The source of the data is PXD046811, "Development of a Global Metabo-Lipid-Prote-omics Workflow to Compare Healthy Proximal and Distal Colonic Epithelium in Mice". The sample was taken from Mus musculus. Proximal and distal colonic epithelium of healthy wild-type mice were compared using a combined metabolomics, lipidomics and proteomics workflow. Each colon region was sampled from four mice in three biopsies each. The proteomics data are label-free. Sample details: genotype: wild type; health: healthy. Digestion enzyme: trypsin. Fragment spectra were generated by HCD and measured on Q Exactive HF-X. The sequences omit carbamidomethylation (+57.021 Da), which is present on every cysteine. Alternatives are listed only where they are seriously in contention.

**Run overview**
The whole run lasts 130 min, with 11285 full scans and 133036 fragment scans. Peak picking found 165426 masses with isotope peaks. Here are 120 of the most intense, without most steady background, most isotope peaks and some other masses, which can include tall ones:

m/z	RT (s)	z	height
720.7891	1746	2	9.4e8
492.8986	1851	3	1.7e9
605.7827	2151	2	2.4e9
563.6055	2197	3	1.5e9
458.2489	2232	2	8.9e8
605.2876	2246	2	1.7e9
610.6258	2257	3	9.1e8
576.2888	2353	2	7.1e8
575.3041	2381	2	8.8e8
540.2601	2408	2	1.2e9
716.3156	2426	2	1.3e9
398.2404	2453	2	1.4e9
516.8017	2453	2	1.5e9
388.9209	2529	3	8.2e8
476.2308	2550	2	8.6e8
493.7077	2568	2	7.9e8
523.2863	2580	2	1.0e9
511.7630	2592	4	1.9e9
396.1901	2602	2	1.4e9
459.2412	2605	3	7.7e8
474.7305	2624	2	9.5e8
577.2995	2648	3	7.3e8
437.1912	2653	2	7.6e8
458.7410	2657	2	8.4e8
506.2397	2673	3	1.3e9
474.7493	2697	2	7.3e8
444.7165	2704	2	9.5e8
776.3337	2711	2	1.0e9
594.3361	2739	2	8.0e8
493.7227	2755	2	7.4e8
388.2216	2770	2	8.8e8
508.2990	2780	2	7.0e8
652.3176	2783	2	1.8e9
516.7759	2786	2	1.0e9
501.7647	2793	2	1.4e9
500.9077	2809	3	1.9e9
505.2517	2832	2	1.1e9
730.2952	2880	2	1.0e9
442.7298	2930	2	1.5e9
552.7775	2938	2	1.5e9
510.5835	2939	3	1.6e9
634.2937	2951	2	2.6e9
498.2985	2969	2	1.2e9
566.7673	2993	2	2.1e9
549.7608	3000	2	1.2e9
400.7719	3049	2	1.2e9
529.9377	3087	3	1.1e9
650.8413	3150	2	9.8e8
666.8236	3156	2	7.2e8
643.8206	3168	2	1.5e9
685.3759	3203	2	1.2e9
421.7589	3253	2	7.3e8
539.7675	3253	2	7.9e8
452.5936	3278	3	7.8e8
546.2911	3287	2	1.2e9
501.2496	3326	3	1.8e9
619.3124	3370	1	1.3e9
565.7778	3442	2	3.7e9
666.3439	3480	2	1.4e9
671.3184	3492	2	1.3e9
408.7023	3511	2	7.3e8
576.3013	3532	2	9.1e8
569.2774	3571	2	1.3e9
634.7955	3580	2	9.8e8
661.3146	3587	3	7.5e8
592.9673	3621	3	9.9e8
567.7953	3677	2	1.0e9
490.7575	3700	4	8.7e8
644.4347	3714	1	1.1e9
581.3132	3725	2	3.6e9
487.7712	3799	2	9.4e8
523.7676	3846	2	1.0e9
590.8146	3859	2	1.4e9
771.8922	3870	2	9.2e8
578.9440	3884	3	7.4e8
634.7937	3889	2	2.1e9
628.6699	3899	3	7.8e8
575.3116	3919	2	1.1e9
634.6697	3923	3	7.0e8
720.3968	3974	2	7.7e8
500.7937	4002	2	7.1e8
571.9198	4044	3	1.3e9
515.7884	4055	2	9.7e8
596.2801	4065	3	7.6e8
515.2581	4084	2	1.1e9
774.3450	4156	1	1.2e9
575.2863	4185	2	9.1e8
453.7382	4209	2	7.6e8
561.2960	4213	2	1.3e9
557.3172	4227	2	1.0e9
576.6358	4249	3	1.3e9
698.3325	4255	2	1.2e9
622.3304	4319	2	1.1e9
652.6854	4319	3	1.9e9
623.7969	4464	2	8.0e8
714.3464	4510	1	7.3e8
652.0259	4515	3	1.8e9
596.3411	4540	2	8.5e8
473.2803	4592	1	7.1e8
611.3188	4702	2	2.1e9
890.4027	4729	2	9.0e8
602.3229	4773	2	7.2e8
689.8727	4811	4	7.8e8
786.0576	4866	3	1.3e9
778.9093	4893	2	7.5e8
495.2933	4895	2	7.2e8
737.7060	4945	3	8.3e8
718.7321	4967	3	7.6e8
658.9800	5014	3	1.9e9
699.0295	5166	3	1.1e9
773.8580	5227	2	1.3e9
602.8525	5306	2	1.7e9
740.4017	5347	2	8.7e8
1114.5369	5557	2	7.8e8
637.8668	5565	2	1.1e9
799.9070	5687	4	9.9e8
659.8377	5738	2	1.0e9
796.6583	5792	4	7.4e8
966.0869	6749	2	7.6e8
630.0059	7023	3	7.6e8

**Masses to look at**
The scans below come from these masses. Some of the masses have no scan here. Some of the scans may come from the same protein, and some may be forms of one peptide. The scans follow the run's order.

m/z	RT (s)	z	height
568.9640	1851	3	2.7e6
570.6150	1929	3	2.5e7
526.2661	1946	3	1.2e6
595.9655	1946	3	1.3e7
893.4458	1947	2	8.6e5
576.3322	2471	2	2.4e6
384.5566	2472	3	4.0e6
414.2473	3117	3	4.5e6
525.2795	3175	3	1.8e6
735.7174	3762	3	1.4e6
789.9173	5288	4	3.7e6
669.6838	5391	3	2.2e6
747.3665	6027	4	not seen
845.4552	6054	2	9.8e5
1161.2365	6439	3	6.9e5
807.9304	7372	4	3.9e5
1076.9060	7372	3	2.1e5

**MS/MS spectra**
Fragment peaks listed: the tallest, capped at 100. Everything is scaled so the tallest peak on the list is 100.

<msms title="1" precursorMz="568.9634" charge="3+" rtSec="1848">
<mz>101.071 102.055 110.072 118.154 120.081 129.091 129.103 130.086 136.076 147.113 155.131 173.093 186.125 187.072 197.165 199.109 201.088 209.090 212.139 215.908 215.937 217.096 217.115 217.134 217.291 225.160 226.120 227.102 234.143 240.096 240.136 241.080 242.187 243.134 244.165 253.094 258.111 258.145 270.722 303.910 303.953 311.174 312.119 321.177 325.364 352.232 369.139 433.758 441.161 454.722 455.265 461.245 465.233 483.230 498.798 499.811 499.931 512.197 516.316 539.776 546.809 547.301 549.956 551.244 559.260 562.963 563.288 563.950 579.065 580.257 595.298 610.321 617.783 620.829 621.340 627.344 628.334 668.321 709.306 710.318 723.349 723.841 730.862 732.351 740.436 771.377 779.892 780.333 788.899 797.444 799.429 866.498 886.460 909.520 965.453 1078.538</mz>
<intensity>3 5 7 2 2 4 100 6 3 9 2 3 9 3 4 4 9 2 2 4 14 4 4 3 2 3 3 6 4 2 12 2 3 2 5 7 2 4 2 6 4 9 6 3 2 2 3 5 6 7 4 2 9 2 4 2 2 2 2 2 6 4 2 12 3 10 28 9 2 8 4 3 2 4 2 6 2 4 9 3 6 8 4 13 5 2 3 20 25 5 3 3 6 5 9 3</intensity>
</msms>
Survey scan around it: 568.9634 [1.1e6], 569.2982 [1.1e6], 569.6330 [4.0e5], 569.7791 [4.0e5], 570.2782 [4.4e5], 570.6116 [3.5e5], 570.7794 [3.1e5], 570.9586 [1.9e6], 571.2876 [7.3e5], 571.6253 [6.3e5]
Interpretation: KLQEQLGKAEDGSSSK (99%)
Fragment assignments:
- y1 +K, 147.11
- y2 +S, 234.14
- y3 +S, 321.18
- y5 +GS, 465.23
- y6 +D, 580.26
- y7 +E, 709.31
- y8 +A, 780.33
- y9^2+ +K, 454.72
- y10 +G, 965.45
- y10^2+, 483.23
- y11 +L, 1078.54
- y11^2+, 539.78
- y13^2+ +EQ, 668.32
- y14^2+ +Q, 732.35
- y15^2+ +L, 788.90
- b2 +KL, 242.19
- b5 +QEQ, 627.34
- b6 +L, 740.44
- b7 +G, 797.44
- b9^2+ +KA, 498.80
- b11^2+ +ED, 620.83
- b15^2+, 779.89
- y1-H2O, 129.10
- y1-NH3, 130.09
- y2-NH3, 217.12
- y12-NH3^2+, 595.30
- y14-H2O^2+, 723.35
- y14-NH3^2+, 723.84
- b2-NH3, 225.16
- b3-H2O, 352.23
- b5-NH3, 610.32
- b15-NH3^2+, 771.38
- parent-H2O^3+, 562.96
- parent-NH3^3+, 563.29
- Q immonium, 101.07
- E immonium, 102.06

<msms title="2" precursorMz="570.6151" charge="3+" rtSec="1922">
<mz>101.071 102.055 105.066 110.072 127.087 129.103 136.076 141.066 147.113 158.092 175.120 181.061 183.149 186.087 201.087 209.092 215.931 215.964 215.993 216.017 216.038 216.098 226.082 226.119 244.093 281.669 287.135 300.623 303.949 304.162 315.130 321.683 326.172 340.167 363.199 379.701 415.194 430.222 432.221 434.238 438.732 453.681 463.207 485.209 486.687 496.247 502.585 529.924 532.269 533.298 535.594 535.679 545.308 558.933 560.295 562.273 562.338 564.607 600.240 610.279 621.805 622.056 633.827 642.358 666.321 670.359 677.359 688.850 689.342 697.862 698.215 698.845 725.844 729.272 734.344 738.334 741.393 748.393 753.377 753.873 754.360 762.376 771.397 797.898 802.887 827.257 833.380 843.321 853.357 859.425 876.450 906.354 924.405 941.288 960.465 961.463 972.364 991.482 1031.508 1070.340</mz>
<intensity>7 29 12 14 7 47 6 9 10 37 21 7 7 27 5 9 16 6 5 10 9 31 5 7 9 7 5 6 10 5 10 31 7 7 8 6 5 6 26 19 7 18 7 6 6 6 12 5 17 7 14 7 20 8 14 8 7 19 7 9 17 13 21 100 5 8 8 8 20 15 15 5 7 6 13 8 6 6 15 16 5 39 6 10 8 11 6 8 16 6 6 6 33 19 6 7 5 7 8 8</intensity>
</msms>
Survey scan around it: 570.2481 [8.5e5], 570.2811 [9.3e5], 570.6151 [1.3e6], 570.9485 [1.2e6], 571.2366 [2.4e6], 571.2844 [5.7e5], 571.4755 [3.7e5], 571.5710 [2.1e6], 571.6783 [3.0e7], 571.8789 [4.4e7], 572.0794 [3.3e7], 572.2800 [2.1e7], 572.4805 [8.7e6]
Interpretation: NAEQFKDQADKASTR with an M+1 precursor (90%)
Fragment assignments:
- y1 +R, 175.12
- y3 +ST, 363.20
- y4 +A, 434.24
- y5 +K, 562.34
- y5^2+, 281.67
- y6 +D, 677.36
- y7 +A, 748.39
- y8 +Q, 876.45
- y8^2+, 438.73
- y9 +D, 991.48
- y9^2+, 496.25
- y10^2+ +K, 560.30
- y11^2+ +F, 633.83
- y12^2+ +Q, 697.86
- y13^2+ +E, 762.38
- y14^2+ +A, 797.90
- y14^3+, 532.27
- b2 +NA, 186.09
- b3 +E, 315.13
- b7, 833.38
- y5-NH3, 545.31
- y8-NH3, 859.43
- y8-NH3^2+, 430.22
- y12-H2O^2+, 688.85
- y12-NH3^2+, 689.34
- y13-H2O^2+, 753.38
- y13-NH3^2+, 753.87
- a2, 158.09
- a3, 287.14
- parent-NH3^3+, 564.61
- Q immonium, 101.07
- E immonium, 102.06

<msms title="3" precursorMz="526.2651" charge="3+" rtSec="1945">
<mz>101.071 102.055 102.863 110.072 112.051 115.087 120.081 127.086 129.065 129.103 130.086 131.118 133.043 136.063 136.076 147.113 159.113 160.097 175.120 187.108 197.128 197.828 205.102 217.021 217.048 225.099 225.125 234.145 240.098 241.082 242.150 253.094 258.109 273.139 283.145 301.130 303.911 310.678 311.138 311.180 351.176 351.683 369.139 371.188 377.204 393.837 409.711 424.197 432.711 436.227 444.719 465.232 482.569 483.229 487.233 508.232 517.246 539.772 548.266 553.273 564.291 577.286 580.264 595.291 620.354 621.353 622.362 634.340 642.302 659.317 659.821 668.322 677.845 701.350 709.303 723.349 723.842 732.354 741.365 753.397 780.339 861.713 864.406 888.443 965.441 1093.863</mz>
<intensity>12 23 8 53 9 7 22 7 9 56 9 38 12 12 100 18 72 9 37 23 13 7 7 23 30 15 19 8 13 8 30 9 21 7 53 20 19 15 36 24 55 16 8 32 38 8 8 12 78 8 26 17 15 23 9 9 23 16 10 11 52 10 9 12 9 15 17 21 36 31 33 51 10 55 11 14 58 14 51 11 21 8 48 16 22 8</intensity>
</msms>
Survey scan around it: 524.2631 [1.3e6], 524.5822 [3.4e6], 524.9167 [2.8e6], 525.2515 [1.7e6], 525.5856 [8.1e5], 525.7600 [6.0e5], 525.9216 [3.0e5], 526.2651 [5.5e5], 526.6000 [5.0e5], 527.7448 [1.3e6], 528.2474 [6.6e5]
Against scan 1, this peptide measures about 128.09 Da lighter. Shared peaks include scan 1's y6, y7, y8, y10, y10^2+, y11^2+, y13^2+ and y14^2+.
Interpretation: LQEQLGKAEDGSSSK (99%)
Fragment assignments:
- y1 +K, 147.11
- y2 +S, 234.15
- y5 +GSS, 465.23
- y6 +D, 580.26
- y7 +E, 709.30
- y8 +A, 780.34
- y10 +GK, 965.44
- y10^2+, 483.23
- y11^2+ +L, 539.77
- y13^2+ +EQ, 668.32
- y14^2+ +Q, 732.35
- b2 +LQ, 242.15
- b3 +E, 371.19
- y1-H2O, 129.10
- y1-NH3, 130.09
- y12-NH3^2+, 595.29
- y13-H2O^2+, 659.32
- y13-NH3^2+, 659.82
- y14-H2O^2+, 723.35
- y14-NH3^2+, 723.84
- b2-NH3, 225.13
- b10-NH3^2+, 548.27
- Q immonium, 101.07
- E immonium, 102.06

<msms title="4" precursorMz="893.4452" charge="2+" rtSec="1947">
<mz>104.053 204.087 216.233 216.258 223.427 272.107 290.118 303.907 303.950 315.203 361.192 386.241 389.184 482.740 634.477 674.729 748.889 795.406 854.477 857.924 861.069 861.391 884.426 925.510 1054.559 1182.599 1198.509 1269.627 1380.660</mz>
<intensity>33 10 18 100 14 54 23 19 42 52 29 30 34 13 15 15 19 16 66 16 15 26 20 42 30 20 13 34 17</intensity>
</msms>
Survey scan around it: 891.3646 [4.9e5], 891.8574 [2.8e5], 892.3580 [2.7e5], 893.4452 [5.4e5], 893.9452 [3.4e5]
Interpretation: ASMVQSQEAPKQDAPAK (99%)
Fragment assignments:
- y3 +PAK, 315.20
- y4 +A, 386.24
- y8, 854.48
- y9 +A, 925.51
- y10 +E, 1054.56
- y11 +Q, 1182.60
- y12 +S, 1269.63
- y14^2+ +VQ, 748.89
- y16^2+ +SM, 857.92
- b3 +ASM, 290.12
- b4 +V, 389.18
- b8, 861.39
- y13-NH3, 1380.66
- b3-H2O, 272.11
- a4, 361.19
- parent-H2O^2+, 884.43
- M immonium, 104.05

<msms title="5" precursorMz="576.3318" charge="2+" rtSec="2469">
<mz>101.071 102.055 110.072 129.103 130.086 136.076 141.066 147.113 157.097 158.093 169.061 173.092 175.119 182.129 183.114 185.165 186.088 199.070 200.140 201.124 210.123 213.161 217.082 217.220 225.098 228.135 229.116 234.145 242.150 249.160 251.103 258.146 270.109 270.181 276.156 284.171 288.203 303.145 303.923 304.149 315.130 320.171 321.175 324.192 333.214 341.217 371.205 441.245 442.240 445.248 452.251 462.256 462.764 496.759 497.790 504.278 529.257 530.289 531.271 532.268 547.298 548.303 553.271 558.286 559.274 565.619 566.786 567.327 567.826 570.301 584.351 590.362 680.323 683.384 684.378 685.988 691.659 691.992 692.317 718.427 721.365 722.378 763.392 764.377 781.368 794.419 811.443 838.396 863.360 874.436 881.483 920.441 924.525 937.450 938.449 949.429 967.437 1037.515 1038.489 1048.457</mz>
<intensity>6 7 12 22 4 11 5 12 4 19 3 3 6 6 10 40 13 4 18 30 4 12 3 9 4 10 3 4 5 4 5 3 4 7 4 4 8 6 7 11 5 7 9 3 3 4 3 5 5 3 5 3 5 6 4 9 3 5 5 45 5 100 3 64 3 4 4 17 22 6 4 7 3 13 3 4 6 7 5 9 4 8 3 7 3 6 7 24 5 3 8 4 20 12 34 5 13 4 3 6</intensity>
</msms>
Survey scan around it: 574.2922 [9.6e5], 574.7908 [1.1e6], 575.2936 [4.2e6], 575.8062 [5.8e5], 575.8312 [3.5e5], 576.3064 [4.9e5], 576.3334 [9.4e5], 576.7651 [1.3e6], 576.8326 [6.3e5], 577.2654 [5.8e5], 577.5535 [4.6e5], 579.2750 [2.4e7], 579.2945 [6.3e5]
Interpretation: QVLQLQASHK (99%)
Fragment assignments:
- y1 +K, 147.11
- y2 +H, 284.17
- y3 +S, 371.21
- y4 +A, 442.24
- y5 +Q, 570.30
- y6 +L, 683.38
- y7 +Q, 811.44
- y8 +L, 924.53
- y8^2+, 462.76
- b2 +QV, 228.14
- b3 +L, 341.22
- y1-H2O, 129.10
- y1-NH3, 130.09
- y5-NH3, 553.27
- y7-NH3, 794.42
- b2-H2O, 210.12
- b3-NH3, 324.19
- b4-NH3, 452.25
- a1, 101.07
- a2, 200.14
- parent-H2O^2+, 567.33
- H immonium, 110.07
- parent-H2O^2+ 13C, 567.83

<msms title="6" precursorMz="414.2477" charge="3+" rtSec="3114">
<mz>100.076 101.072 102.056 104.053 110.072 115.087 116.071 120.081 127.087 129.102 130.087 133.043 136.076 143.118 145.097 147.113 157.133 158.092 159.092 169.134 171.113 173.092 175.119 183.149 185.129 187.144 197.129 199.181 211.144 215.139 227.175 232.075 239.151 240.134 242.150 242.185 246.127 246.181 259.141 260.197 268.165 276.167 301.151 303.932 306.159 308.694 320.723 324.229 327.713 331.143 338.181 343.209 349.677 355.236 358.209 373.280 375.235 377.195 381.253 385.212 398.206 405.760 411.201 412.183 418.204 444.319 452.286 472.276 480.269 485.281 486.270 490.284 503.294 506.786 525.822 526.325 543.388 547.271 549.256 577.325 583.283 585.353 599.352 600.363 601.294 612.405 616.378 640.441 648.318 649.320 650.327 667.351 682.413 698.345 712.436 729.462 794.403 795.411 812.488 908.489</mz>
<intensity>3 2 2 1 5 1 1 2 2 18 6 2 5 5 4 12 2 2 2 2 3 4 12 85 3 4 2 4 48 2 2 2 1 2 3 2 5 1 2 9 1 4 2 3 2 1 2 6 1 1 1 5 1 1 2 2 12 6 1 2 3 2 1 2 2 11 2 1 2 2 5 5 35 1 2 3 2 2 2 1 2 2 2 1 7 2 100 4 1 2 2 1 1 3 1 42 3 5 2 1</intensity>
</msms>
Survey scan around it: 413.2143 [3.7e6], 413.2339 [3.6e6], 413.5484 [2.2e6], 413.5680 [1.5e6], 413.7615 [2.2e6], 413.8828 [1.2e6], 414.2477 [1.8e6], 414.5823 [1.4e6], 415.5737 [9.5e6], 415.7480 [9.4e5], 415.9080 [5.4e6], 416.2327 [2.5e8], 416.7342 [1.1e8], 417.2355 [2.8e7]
Interpretation: ATQKGDPVAILK (90%)
Fragment assignments:
- y1 +K, 147.11
- y2 +L, 260.20
- y3 +I, 373.28
- y3^2+, 187.14
- y4 +A, 444.32
- y5 +V, 543.39
- y6 +P, 640.44
- y6^2+, 320.72
- y8 +GD, 812.49
- y11^2+ +TQK, 585.35
- b2 +AT, 173.09
- b3 +Q, 301.15
- b5 +KG, 486.27
- b6 +D, 601.29
- b7 +P, 698.35
- b7^2+, 349.68
- y1-H2O, 129.10
- y1-NH3, 130.09
- y2-H2O, 242.19
- y10-H2O^2+, 525.82
- b6-H2O, 583.28
- a2, 145.10
- Q immonium, 101.07
- y10-H2O^2+ 13C, 526.33
Probably co-isolated: VACIGAWHPAR (3+), giving b2 171.11, y1 175.12, b3 331.14, y3 343.21, y4 480.27, y7 794.40

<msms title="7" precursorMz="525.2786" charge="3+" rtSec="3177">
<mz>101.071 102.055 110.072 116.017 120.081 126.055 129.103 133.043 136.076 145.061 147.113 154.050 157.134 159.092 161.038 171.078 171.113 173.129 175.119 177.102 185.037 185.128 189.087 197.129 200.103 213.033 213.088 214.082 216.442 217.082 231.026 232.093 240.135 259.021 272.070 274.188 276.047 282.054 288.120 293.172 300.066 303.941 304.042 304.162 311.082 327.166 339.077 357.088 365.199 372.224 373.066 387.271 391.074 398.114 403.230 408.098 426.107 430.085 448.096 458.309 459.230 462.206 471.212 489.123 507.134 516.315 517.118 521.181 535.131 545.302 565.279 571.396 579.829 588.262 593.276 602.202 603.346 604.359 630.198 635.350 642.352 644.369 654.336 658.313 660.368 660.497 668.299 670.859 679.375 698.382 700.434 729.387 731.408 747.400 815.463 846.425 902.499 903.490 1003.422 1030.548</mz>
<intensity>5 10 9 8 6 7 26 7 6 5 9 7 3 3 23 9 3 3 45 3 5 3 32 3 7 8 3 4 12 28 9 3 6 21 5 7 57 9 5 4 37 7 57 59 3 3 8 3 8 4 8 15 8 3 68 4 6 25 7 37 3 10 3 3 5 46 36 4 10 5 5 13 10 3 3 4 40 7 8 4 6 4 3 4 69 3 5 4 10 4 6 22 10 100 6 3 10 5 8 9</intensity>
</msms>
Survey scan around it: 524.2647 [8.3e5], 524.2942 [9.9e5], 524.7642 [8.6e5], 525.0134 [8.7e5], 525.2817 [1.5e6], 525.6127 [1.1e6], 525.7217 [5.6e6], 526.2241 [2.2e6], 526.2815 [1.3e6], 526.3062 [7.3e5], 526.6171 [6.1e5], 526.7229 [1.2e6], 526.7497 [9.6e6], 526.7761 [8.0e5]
Interpretation: SEAQKQSDELALVR (99%)
Fragment assignments:
- y1 +R, 175.12
- y2 +V, 274.19
- y3 +L, 387.27
- y4 +A, 458.31
- y5 +L, 571.40
- y6 +E, 700.43
- y7 +D, 815.46
- y8 +S, 902.50
- y9 +Q, 1030.55
- y10^2+ +K, 579.83
- y12^2+ +AQ, 679.38
- b2 +SE, 217.08
- b3 +A, 288.12
- y11-NH3^2+, 635.35
- y12-NH3^2+, 670.86
- a2, 189.09
- Q immonium, 101.07
- E immonium, 102.06

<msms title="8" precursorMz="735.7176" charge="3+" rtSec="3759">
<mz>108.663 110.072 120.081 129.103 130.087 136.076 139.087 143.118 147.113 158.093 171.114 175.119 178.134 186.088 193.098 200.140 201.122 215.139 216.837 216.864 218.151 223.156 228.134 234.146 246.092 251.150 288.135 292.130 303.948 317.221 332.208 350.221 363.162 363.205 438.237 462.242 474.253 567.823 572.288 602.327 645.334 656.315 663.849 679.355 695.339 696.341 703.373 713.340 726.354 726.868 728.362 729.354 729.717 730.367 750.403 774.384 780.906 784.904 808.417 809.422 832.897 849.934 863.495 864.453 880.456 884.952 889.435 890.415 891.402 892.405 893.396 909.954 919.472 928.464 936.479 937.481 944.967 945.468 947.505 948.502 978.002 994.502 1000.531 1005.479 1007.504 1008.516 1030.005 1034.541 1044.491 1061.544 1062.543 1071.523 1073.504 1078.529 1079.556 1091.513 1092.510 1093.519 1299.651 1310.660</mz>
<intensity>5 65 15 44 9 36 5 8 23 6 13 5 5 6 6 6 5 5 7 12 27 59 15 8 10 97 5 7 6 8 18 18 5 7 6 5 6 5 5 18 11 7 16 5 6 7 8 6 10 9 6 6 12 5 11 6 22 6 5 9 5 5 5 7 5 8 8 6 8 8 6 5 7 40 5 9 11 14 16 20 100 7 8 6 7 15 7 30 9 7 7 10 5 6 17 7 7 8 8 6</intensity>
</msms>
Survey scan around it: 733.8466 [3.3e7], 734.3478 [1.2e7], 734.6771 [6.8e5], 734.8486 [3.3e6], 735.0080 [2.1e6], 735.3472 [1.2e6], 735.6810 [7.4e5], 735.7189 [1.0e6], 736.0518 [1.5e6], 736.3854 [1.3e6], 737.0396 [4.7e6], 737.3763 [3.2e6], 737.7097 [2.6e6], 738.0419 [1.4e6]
Interpretation: HLVSAELEVRPAEEPCAVAK (99%)
Fragment assignments:
- y1 +K, 147.11
- y2 +A, 218.15
- y3 +V, 317.22
- y6 +PCA, 645.33
- y7 +E, 774.38
- y10 +PAE, 1071.52
- y12^2+ +VR, 663.85
- y13^2+ +E, 728.36
- y14^2+ +L, 784.90
- y16^2+ +AE, 884.95
- y17^2+ +S, 928.46
- y18^2+ +V, 978.00
- y19^2+ +L, 1034.54
- b2 +HL, 251.15
- b3 +V, 350.22
- b7, 750.40
- b10^2+ +EVR, 567.82
- b14^2+, 780.91
- b17^2+ +PCA, 944.97
- b18^2+ +V, 994.50
- b19^2+ +A, 1030.01
- y1-H2O, 129.10
- y1-NH3, 130.09
- y2-H2O, 200.14
- y2-NH3, 201.12
- y17-H2O^2+, 919.47
- b3-H2O, 332.21
- a2, 223.16
- parent-H2O^3+, 729.72
- H immonium, 110.07
- b17^2+ 13C, 945.47
Probably co-isolated: VAGYAAQLEQYQK (2+), giving b2 171.11, b3 228.13, y3 438.24, y5 695.34, y6 808.42, y7 936.48

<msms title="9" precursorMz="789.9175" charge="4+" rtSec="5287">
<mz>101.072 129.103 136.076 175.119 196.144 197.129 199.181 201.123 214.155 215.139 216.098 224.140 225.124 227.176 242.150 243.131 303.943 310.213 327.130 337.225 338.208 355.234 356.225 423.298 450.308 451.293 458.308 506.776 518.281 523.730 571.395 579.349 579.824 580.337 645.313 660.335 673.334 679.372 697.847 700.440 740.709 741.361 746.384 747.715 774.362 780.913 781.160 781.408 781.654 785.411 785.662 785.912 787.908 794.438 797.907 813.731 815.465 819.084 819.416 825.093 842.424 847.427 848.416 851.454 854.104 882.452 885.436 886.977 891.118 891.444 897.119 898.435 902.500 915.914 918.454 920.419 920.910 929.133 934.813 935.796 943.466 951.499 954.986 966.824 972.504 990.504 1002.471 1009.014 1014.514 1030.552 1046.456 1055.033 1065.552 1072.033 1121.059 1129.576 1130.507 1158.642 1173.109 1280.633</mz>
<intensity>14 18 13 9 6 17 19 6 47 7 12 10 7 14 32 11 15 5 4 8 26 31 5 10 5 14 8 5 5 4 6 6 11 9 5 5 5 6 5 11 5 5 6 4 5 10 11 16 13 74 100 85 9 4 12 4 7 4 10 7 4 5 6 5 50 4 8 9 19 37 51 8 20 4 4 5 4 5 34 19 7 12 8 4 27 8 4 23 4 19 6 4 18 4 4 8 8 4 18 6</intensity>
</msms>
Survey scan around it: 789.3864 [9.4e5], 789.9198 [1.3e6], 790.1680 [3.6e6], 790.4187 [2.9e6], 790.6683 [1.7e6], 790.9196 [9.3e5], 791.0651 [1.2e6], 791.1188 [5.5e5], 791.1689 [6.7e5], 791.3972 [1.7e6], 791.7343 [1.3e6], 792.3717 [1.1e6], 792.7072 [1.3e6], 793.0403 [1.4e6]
Against scan 7, the neutral mass is about 1582.83 Da heavier. The peaks in common include that scan's y4, y5, y6, y7, y8, y9, y10^2+ and y12^2+.
Interpretation: QLLLESQSQLDEAKSEAQKQSDELALVR (99%)
Fragment assignments:
- y1 +R, 175.12
- y4 +ALV, 458.31
- y5 +L, 571.40
- y6 +E, 700.44
- y7 +D, 815.47
- y8 +S, 902.50
- y9 +Q, 1030.55
- y10 +K, 1158.64
- y10^2+, 579.82
- y12^2+ +AQ, 679.37
- y15^2+ +KSE, 851.45
- y16^2+ +A, 886.98
- y17^2+ +E, 951.50
- y18^2+ +D, 1009.01
- y19^2+ +L, 1065.55
- y20^2+ +Q, 1129.58
- y21^2+ +S, 1173.11
- y22^3+ +Q, 825.09
- y23^2+ +S, 1280.63
- y23^3+, 854.10
- y24^3+ +E, 897.12
- y25^3+ +L, 934.81
- y26^3+ +L, 972.50
- b2 +QL, 242.15
- b3 +L, 355.23
- b21^3+, 781.41
- y9-H2O^2+, 506.78
- y20-NH3^2+, 1121.06
- b2-H2O, 224.14
- b2-NH3, 225.12
- b3-H2O, 337.23
- b3-NH3, 338.21
- b4-H2O, 450.31
- b4-NH3, 451.29
- b5-H2O, 579.35
- b5-NH3, 580.34
- b7-H2O, 794.44
- b8-NH3, 882.45
- b16-H2O^2+, 891.44
- b19-H2O^2+, 1055.03
- a1, 101.07
- a2, 214.16
- parent-H2O^4+, 785.41
- parent-NH3^4+, 785.66
- internal-LL-CO, 199.18
- internal-SQ, 216.10
- internal-LL, 227.18
- parent-NH3^4+ 13C, 785.91

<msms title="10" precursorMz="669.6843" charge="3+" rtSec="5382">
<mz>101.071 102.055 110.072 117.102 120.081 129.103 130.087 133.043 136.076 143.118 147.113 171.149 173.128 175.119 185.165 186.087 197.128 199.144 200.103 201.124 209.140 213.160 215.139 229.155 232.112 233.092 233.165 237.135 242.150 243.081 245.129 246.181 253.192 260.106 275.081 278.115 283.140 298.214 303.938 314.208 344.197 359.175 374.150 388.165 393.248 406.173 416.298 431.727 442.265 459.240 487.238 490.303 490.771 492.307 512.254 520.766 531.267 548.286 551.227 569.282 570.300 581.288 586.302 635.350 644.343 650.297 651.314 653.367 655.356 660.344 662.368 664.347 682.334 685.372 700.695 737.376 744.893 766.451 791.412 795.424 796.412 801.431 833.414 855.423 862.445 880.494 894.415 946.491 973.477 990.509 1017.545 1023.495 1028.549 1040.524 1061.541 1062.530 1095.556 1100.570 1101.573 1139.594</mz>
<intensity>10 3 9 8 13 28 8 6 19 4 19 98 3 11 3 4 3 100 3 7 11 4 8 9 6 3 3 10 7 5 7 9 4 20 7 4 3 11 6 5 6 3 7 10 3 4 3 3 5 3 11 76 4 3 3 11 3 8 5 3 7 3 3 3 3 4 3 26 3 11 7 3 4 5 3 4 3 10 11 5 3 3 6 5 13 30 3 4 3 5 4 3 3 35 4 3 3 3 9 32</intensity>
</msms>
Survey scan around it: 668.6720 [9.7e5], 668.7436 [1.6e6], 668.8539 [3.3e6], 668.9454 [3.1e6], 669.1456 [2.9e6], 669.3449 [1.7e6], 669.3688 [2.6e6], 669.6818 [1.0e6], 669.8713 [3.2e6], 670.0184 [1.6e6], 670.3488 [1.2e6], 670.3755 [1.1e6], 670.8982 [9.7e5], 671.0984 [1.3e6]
Interpretation: YNQLKDAIAQAEMDLKR (99%)
Fragment assignments:
- y1 +R, 175.12
- y3 +LK, 416.30
- y5 +MD, 662.37
- y6 +E, 791.41
- y7 +A, 862.45
- y7^2+, 431.73
- y8 +Q, 990.51
- y9 +A, 1061.54
- y9^2+, 531.27
- y13^2+, 744.89
- y14^2+ +L, 801.43
- b2 +YN, 278.12
- b3 +Q, 406.17
- b7, 833.41
- b8 +I, 946.49
- b9 +A, 1017.55
- y8-NH3, 973.48
- y8-NH3^2+, 487.24
- b2-H2O, 260.11
- b3-H2O, 388.17
- b12-H2O^2+, 664.35
- Q immonium, 101.07
- E immonium, 102.06
- Y immonium, 136.08
Probably co-isolated: VVVCNLYPFVK (2+), giving y1 147.11, b2 199.14, y2 246.18, b3 298.21, y3 393.25, y4 490.30, y5 653.37, b6 685.37, y6 766.45, y7 880.49, y8 1040.52, y9 1139.59

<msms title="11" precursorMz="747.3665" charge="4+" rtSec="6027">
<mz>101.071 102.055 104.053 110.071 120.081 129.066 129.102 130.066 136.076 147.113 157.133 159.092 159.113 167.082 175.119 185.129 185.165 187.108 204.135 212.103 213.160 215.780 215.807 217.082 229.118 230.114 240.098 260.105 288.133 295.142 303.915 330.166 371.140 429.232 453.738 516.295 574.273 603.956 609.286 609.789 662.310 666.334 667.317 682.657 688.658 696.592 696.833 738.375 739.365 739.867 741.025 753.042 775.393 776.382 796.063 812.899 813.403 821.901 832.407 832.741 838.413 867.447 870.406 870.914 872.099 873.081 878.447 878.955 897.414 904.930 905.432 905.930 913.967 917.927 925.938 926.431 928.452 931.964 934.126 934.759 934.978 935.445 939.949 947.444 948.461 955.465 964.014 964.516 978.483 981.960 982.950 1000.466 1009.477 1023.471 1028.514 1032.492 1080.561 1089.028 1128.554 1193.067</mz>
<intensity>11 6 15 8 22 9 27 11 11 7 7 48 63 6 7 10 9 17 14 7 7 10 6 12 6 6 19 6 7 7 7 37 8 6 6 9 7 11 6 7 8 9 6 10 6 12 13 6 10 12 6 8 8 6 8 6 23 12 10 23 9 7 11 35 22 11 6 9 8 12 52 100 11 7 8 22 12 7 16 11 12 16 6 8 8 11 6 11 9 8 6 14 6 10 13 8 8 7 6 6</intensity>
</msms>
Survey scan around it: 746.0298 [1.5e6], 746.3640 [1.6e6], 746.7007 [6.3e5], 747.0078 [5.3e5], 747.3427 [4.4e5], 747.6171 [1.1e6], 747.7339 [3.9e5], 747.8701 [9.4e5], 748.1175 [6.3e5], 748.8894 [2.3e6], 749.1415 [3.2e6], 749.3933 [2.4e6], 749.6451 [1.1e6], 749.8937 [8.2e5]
Interpretation: SVWTQESICHLIETNIKDQEELEGK (90%)
Fragment assignments:
- y1 +K, 147.11
- y2 +G, 204.14
- y7, 832.41
- y8 +D, 947.44
- y17^2+, 1028.51
- y19^2+ +SI, 1128.55
- y20^2+ +E, 1193.07
- y21^3+ +Q, 838.41
- y22^3+ +T, 872.10
- y23^3+ +W, 934.13
- b2 +SV, 187.11
- b23^3+, 928.45
- y1-H2O, 129.10
- y4-NH3, 429.23
- b11-H2O^2+, 662.31
- a2, 159.11
- internal-ESI, 330.17
- Q immonium, 101.07
- E immonium, 102.06
- H immonium, 110.07
- W immonium, 159.09

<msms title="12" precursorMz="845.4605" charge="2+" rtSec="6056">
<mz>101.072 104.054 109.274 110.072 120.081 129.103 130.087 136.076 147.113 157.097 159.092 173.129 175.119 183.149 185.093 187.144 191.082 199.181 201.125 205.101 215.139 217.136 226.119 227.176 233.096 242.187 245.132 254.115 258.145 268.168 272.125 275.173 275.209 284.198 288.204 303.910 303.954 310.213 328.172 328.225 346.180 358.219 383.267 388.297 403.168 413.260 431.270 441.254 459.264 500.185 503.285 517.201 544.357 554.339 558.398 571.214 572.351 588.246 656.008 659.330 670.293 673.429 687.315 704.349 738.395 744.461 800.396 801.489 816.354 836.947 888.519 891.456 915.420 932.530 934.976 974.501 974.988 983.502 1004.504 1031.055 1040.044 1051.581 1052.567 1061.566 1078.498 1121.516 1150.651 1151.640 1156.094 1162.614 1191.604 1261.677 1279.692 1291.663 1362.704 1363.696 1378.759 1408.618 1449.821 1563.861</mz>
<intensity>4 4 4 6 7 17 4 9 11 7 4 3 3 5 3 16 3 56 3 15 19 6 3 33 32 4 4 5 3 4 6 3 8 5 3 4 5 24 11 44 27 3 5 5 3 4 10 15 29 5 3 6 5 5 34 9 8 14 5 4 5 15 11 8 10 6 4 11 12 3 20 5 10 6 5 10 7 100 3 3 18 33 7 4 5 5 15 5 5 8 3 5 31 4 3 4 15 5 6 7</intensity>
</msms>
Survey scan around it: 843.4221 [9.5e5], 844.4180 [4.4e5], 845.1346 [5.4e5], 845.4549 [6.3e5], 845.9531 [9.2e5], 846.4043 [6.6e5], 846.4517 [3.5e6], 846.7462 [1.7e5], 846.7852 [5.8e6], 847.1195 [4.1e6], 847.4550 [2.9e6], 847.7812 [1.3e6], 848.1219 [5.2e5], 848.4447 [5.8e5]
Interpretation: TILAETEGMLKDLQK (99%)
Fragment assignments:
- y1 +K, 147.11
- y2 +Q, 275.17
- y4 +DL, 503.29
- y6 +LK, 744.46
- y8 +GM, 932.53
- y9 +E, 1061.57
- y10 +T, 1162.61
- y11 +E, 1291.66
- y12 +A, 1362.70
- y13^2+ +L, 738.40
- b2 +TI, 215.14
- b3 +L, 328.23
- y1-H2O, 129.10
- y1-NH3, 130.09
- y2-NH3, 258.15
- b3-H2O, 310.21
- a2, 187.14
- parent-NH3^2+, 836.95
- Q immonium, 101.07
- M immonium, 104.05
- y12 13C, 1363.70

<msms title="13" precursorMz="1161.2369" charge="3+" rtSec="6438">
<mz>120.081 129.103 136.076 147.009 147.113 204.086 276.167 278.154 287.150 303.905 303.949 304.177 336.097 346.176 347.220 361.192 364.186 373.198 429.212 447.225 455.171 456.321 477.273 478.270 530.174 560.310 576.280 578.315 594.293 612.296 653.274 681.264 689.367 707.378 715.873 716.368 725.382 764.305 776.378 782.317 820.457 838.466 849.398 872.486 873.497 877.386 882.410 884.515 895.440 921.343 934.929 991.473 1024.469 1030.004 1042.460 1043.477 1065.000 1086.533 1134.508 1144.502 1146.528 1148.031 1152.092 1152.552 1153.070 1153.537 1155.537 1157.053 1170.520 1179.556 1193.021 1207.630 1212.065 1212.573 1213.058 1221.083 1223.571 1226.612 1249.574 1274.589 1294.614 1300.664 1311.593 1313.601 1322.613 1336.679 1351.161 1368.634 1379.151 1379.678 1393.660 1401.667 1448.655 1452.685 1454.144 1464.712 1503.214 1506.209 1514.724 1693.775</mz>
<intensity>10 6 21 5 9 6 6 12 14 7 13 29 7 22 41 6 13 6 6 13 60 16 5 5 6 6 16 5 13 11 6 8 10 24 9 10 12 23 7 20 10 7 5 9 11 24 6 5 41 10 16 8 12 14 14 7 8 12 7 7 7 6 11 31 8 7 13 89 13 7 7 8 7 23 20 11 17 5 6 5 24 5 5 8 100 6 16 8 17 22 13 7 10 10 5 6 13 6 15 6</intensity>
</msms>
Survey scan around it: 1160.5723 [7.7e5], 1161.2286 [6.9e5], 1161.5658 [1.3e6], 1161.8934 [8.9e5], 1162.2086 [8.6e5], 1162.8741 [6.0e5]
Interpretation: LSYLTFIPSDDDIYDCKVEHWGLEEPVLK (90%)
Fragment assignments:
- y1 +K, 147.11
- y4 +PVL, 456.32
- y8, 884.52
- y10 +HW, 1207.63
- y11 +E, 1336.68
- y22^2+, 1322.61
- y23^2+ +I, 1379.15
- y24^2+ +F, 1452.69
- y25^2+ +T, 1503.21
- b3 +LSY, 364.19
- b4 +L, 477.27
- b5 +T, 578.32
- b6 +F, 725.38
- b7 +I, 838.47
- y1-H2O, 129.10
- y22-H2O^2+, 1313.60
- b3-H2O, 346.18
- b5-H2O, 560.31
- b6-H2O, 707.38
- b7-H2O, 820.46
- b18-NH3^2+, 1065.00
- parent-NH3^3+, 1155.54
- internal-PSDDD, 530.17
- F immonium, 120.08
- Y immonium, 136.08

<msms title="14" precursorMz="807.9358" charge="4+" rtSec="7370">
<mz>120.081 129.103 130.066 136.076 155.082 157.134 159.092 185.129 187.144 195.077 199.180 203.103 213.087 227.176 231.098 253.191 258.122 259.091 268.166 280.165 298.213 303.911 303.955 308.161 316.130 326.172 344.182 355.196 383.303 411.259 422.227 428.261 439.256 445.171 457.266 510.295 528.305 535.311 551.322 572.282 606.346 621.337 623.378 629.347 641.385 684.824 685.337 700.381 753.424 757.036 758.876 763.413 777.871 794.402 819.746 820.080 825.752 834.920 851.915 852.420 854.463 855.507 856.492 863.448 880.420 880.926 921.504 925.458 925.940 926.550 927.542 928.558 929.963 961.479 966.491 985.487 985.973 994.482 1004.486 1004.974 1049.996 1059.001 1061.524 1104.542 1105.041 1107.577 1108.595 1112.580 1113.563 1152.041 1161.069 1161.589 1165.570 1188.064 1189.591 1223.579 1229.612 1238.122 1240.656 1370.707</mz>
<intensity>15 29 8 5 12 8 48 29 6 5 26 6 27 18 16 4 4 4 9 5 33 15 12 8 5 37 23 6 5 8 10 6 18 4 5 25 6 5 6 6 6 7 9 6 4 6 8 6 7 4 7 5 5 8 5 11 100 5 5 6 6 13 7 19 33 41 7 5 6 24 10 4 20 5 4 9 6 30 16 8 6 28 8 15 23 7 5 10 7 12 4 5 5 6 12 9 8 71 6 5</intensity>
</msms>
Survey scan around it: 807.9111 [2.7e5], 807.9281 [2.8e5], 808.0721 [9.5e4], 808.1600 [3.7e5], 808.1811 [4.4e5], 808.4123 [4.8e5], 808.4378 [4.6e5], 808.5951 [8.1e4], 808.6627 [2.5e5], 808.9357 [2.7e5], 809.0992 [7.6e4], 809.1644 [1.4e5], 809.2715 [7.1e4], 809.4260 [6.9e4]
Interpretation: ETLLALLPGLSISAHQNYAEWLQEFKEK (90%)
Fragment assignments:
- y4, 551.32
- y7 +LQE, 921.50
- y8 +W, 1107.58
- y14^2+, 925.46
- y16^2+ +SA, 1004.49
- y18^2+ +SI, 1104.54
- y19^2+ +L, 1161.07
- y20^2+ +G, 1189.59
- y21^2+ +P, 1238.12
- y21^3+, 825.75
- y22^3+ +L, 863.45
- b2 +ET, 231.10
- b3 +L, 344.18
- b4 +L, 457.27
- b5 +A, 528.31
- b6 +L, 641.39
- y1-H2O, 129.10
- y2-NH3^2+, 130.07
- y21-NH3^2+, 1229.61
- b2-H2O, 213.09
- b3-H2O, 326.17
- b4-H2O, 439.26
- b5-H2O, 510.30
- b6-H2O, 623.38
- a2, 203.10
- internal-PG, 155.08
- internal-LA-CO, 157.13
- internal-LA, 185.13
- internal-LPG, 268.17
- internal-LLA, 298.21
- internal-EW, 316.13
- internal-PGLS, 355.20
- F immonium, 120.08
- Y immonium, 136.08
- W immonium, 159.09
- y18^2+ 13C, 1105.04
Probably co-isolated: ILKPNFAAAWEEVGDAFEKEETFALSSTK (4+), giving b2 227.18, y4 422.23, y5 535.31, y6 606.35, y8 854.46, b8 855.51, b9 926.55, b12 1370.71

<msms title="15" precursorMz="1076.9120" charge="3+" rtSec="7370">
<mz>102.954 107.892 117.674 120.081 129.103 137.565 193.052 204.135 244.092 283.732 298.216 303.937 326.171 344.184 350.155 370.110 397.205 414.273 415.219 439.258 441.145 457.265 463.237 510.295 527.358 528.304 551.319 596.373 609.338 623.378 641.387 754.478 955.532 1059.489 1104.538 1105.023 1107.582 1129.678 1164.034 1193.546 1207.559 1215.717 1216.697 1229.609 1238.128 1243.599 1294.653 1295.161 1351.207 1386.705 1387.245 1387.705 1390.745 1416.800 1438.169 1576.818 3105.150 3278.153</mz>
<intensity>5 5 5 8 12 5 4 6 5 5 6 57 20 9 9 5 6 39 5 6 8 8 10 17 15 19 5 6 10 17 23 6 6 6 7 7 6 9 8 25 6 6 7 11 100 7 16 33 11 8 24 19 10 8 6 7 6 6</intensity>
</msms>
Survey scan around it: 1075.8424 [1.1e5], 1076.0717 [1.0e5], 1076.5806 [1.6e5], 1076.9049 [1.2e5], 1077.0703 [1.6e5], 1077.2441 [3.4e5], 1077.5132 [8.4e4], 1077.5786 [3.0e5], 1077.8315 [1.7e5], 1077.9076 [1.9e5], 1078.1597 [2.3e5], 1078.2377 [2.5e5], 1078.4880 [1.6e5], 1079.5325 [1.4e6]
The same neutral mass as scan 14, in a different charge state and at about the same time. The peaks in common include that scan's b3, b4, b5, b6, y4, y8, y18^2+ and y21^2+.
Interpretation: ETLLALLPGLSISAHQNYAEWLQEFKEK (90%)
Fragment assignments:
- y4, 551.32
- y8, 1107.58
- y18^2+, 1104.54
- y21^2+ +PGL, 1238.13
- y22^2+ +L, 1294.65
- y23^2+ +L, 1351.21
- y24^2+ +A, 1386.71
- b3 +ETL, 344.18
- b4 +L, 457.27
- b5 +A, 528.30
- b6 +L, 641.39
- b7 +L, 754.48
- y1-H2O, 129.10
- y21-NH3^2+, 1229.61
- b3-H2O, 326.17
- b4-H2O, 439.26
- b5-H2O, 510.30
- b6-H2O, 623.38
- F immonium, 120.08
- y22^2+ 13C, 1295.16
Probably co-isolated: FMALICEASGGGAFLVLPLGK (2+), giving y2 204.14, b3 350.16, y4 414.27, b4 463.24, y5 527.36, y13 1215.72

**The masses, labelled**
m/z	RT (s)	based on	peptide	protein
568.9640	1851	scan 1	KLQEQLGKAEDGSSSK	Rrbp1
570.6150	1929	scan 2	NAEQFKDQADKASTR with an M+1 precursor	-
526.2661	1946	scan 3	LQEQLGKAEDGSSSK	Rrbp1
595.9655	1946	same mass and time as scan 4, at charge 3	ASMVQSQEAPKQDAPAK	Rrbp1
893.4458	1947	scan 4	ASMVQSQEAPKQDAPAK	Rrbp1
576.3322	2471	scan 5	QVLQLQASHK	Rrbp1
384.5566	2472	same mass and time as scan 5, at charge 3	QVLQLQASHK	Rrbp1
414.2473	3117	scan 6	ATQKGDPVAILK	Rrbp1
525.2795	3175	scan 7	SEAQKQSDELALVR	Rrbp1
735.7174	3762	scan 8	HLVSAELEVRPAEEPCAVAK	Gfm2
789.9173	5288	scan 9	QLLLESQSQLDEAKSEAQKQSDELALVR	Rrbp1
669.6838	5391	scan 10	YNQLKDAIAQAEMDLKR	Mcu
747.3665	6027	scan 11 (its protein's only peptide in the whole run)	SVWTQESICHLIETNIKDQEELEGK	Kcnmb1 (rests on one peptide)
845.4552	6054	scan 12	TILAETEGMLKDLQK	Rrbp1
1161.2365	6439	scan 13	LSYLTFIPSDDDIYDCKVEHWGLEEPVLK	H2-Aa (or a close relative)
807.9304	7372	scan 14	ETLLALLPGLSISAHQNYAEWLQEFKEK	Rrbp1
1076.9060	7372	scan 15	ETLLALLPGLSISAHQNYAEWLQEFKEK	Rrbp1

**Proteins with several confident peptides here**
- Scans 1, 3, 4, 5, 6, 7, 9, 12, 14 and 15: 9 peptides of Ribosome-binding protein 1 (Rrbp1, Q99PL5). These scans cover residues 813-829, 891-902, 1068-1077, 1265-1292, 1332-1346, 1427-1454 and 1585-1600 of its 1605 residues.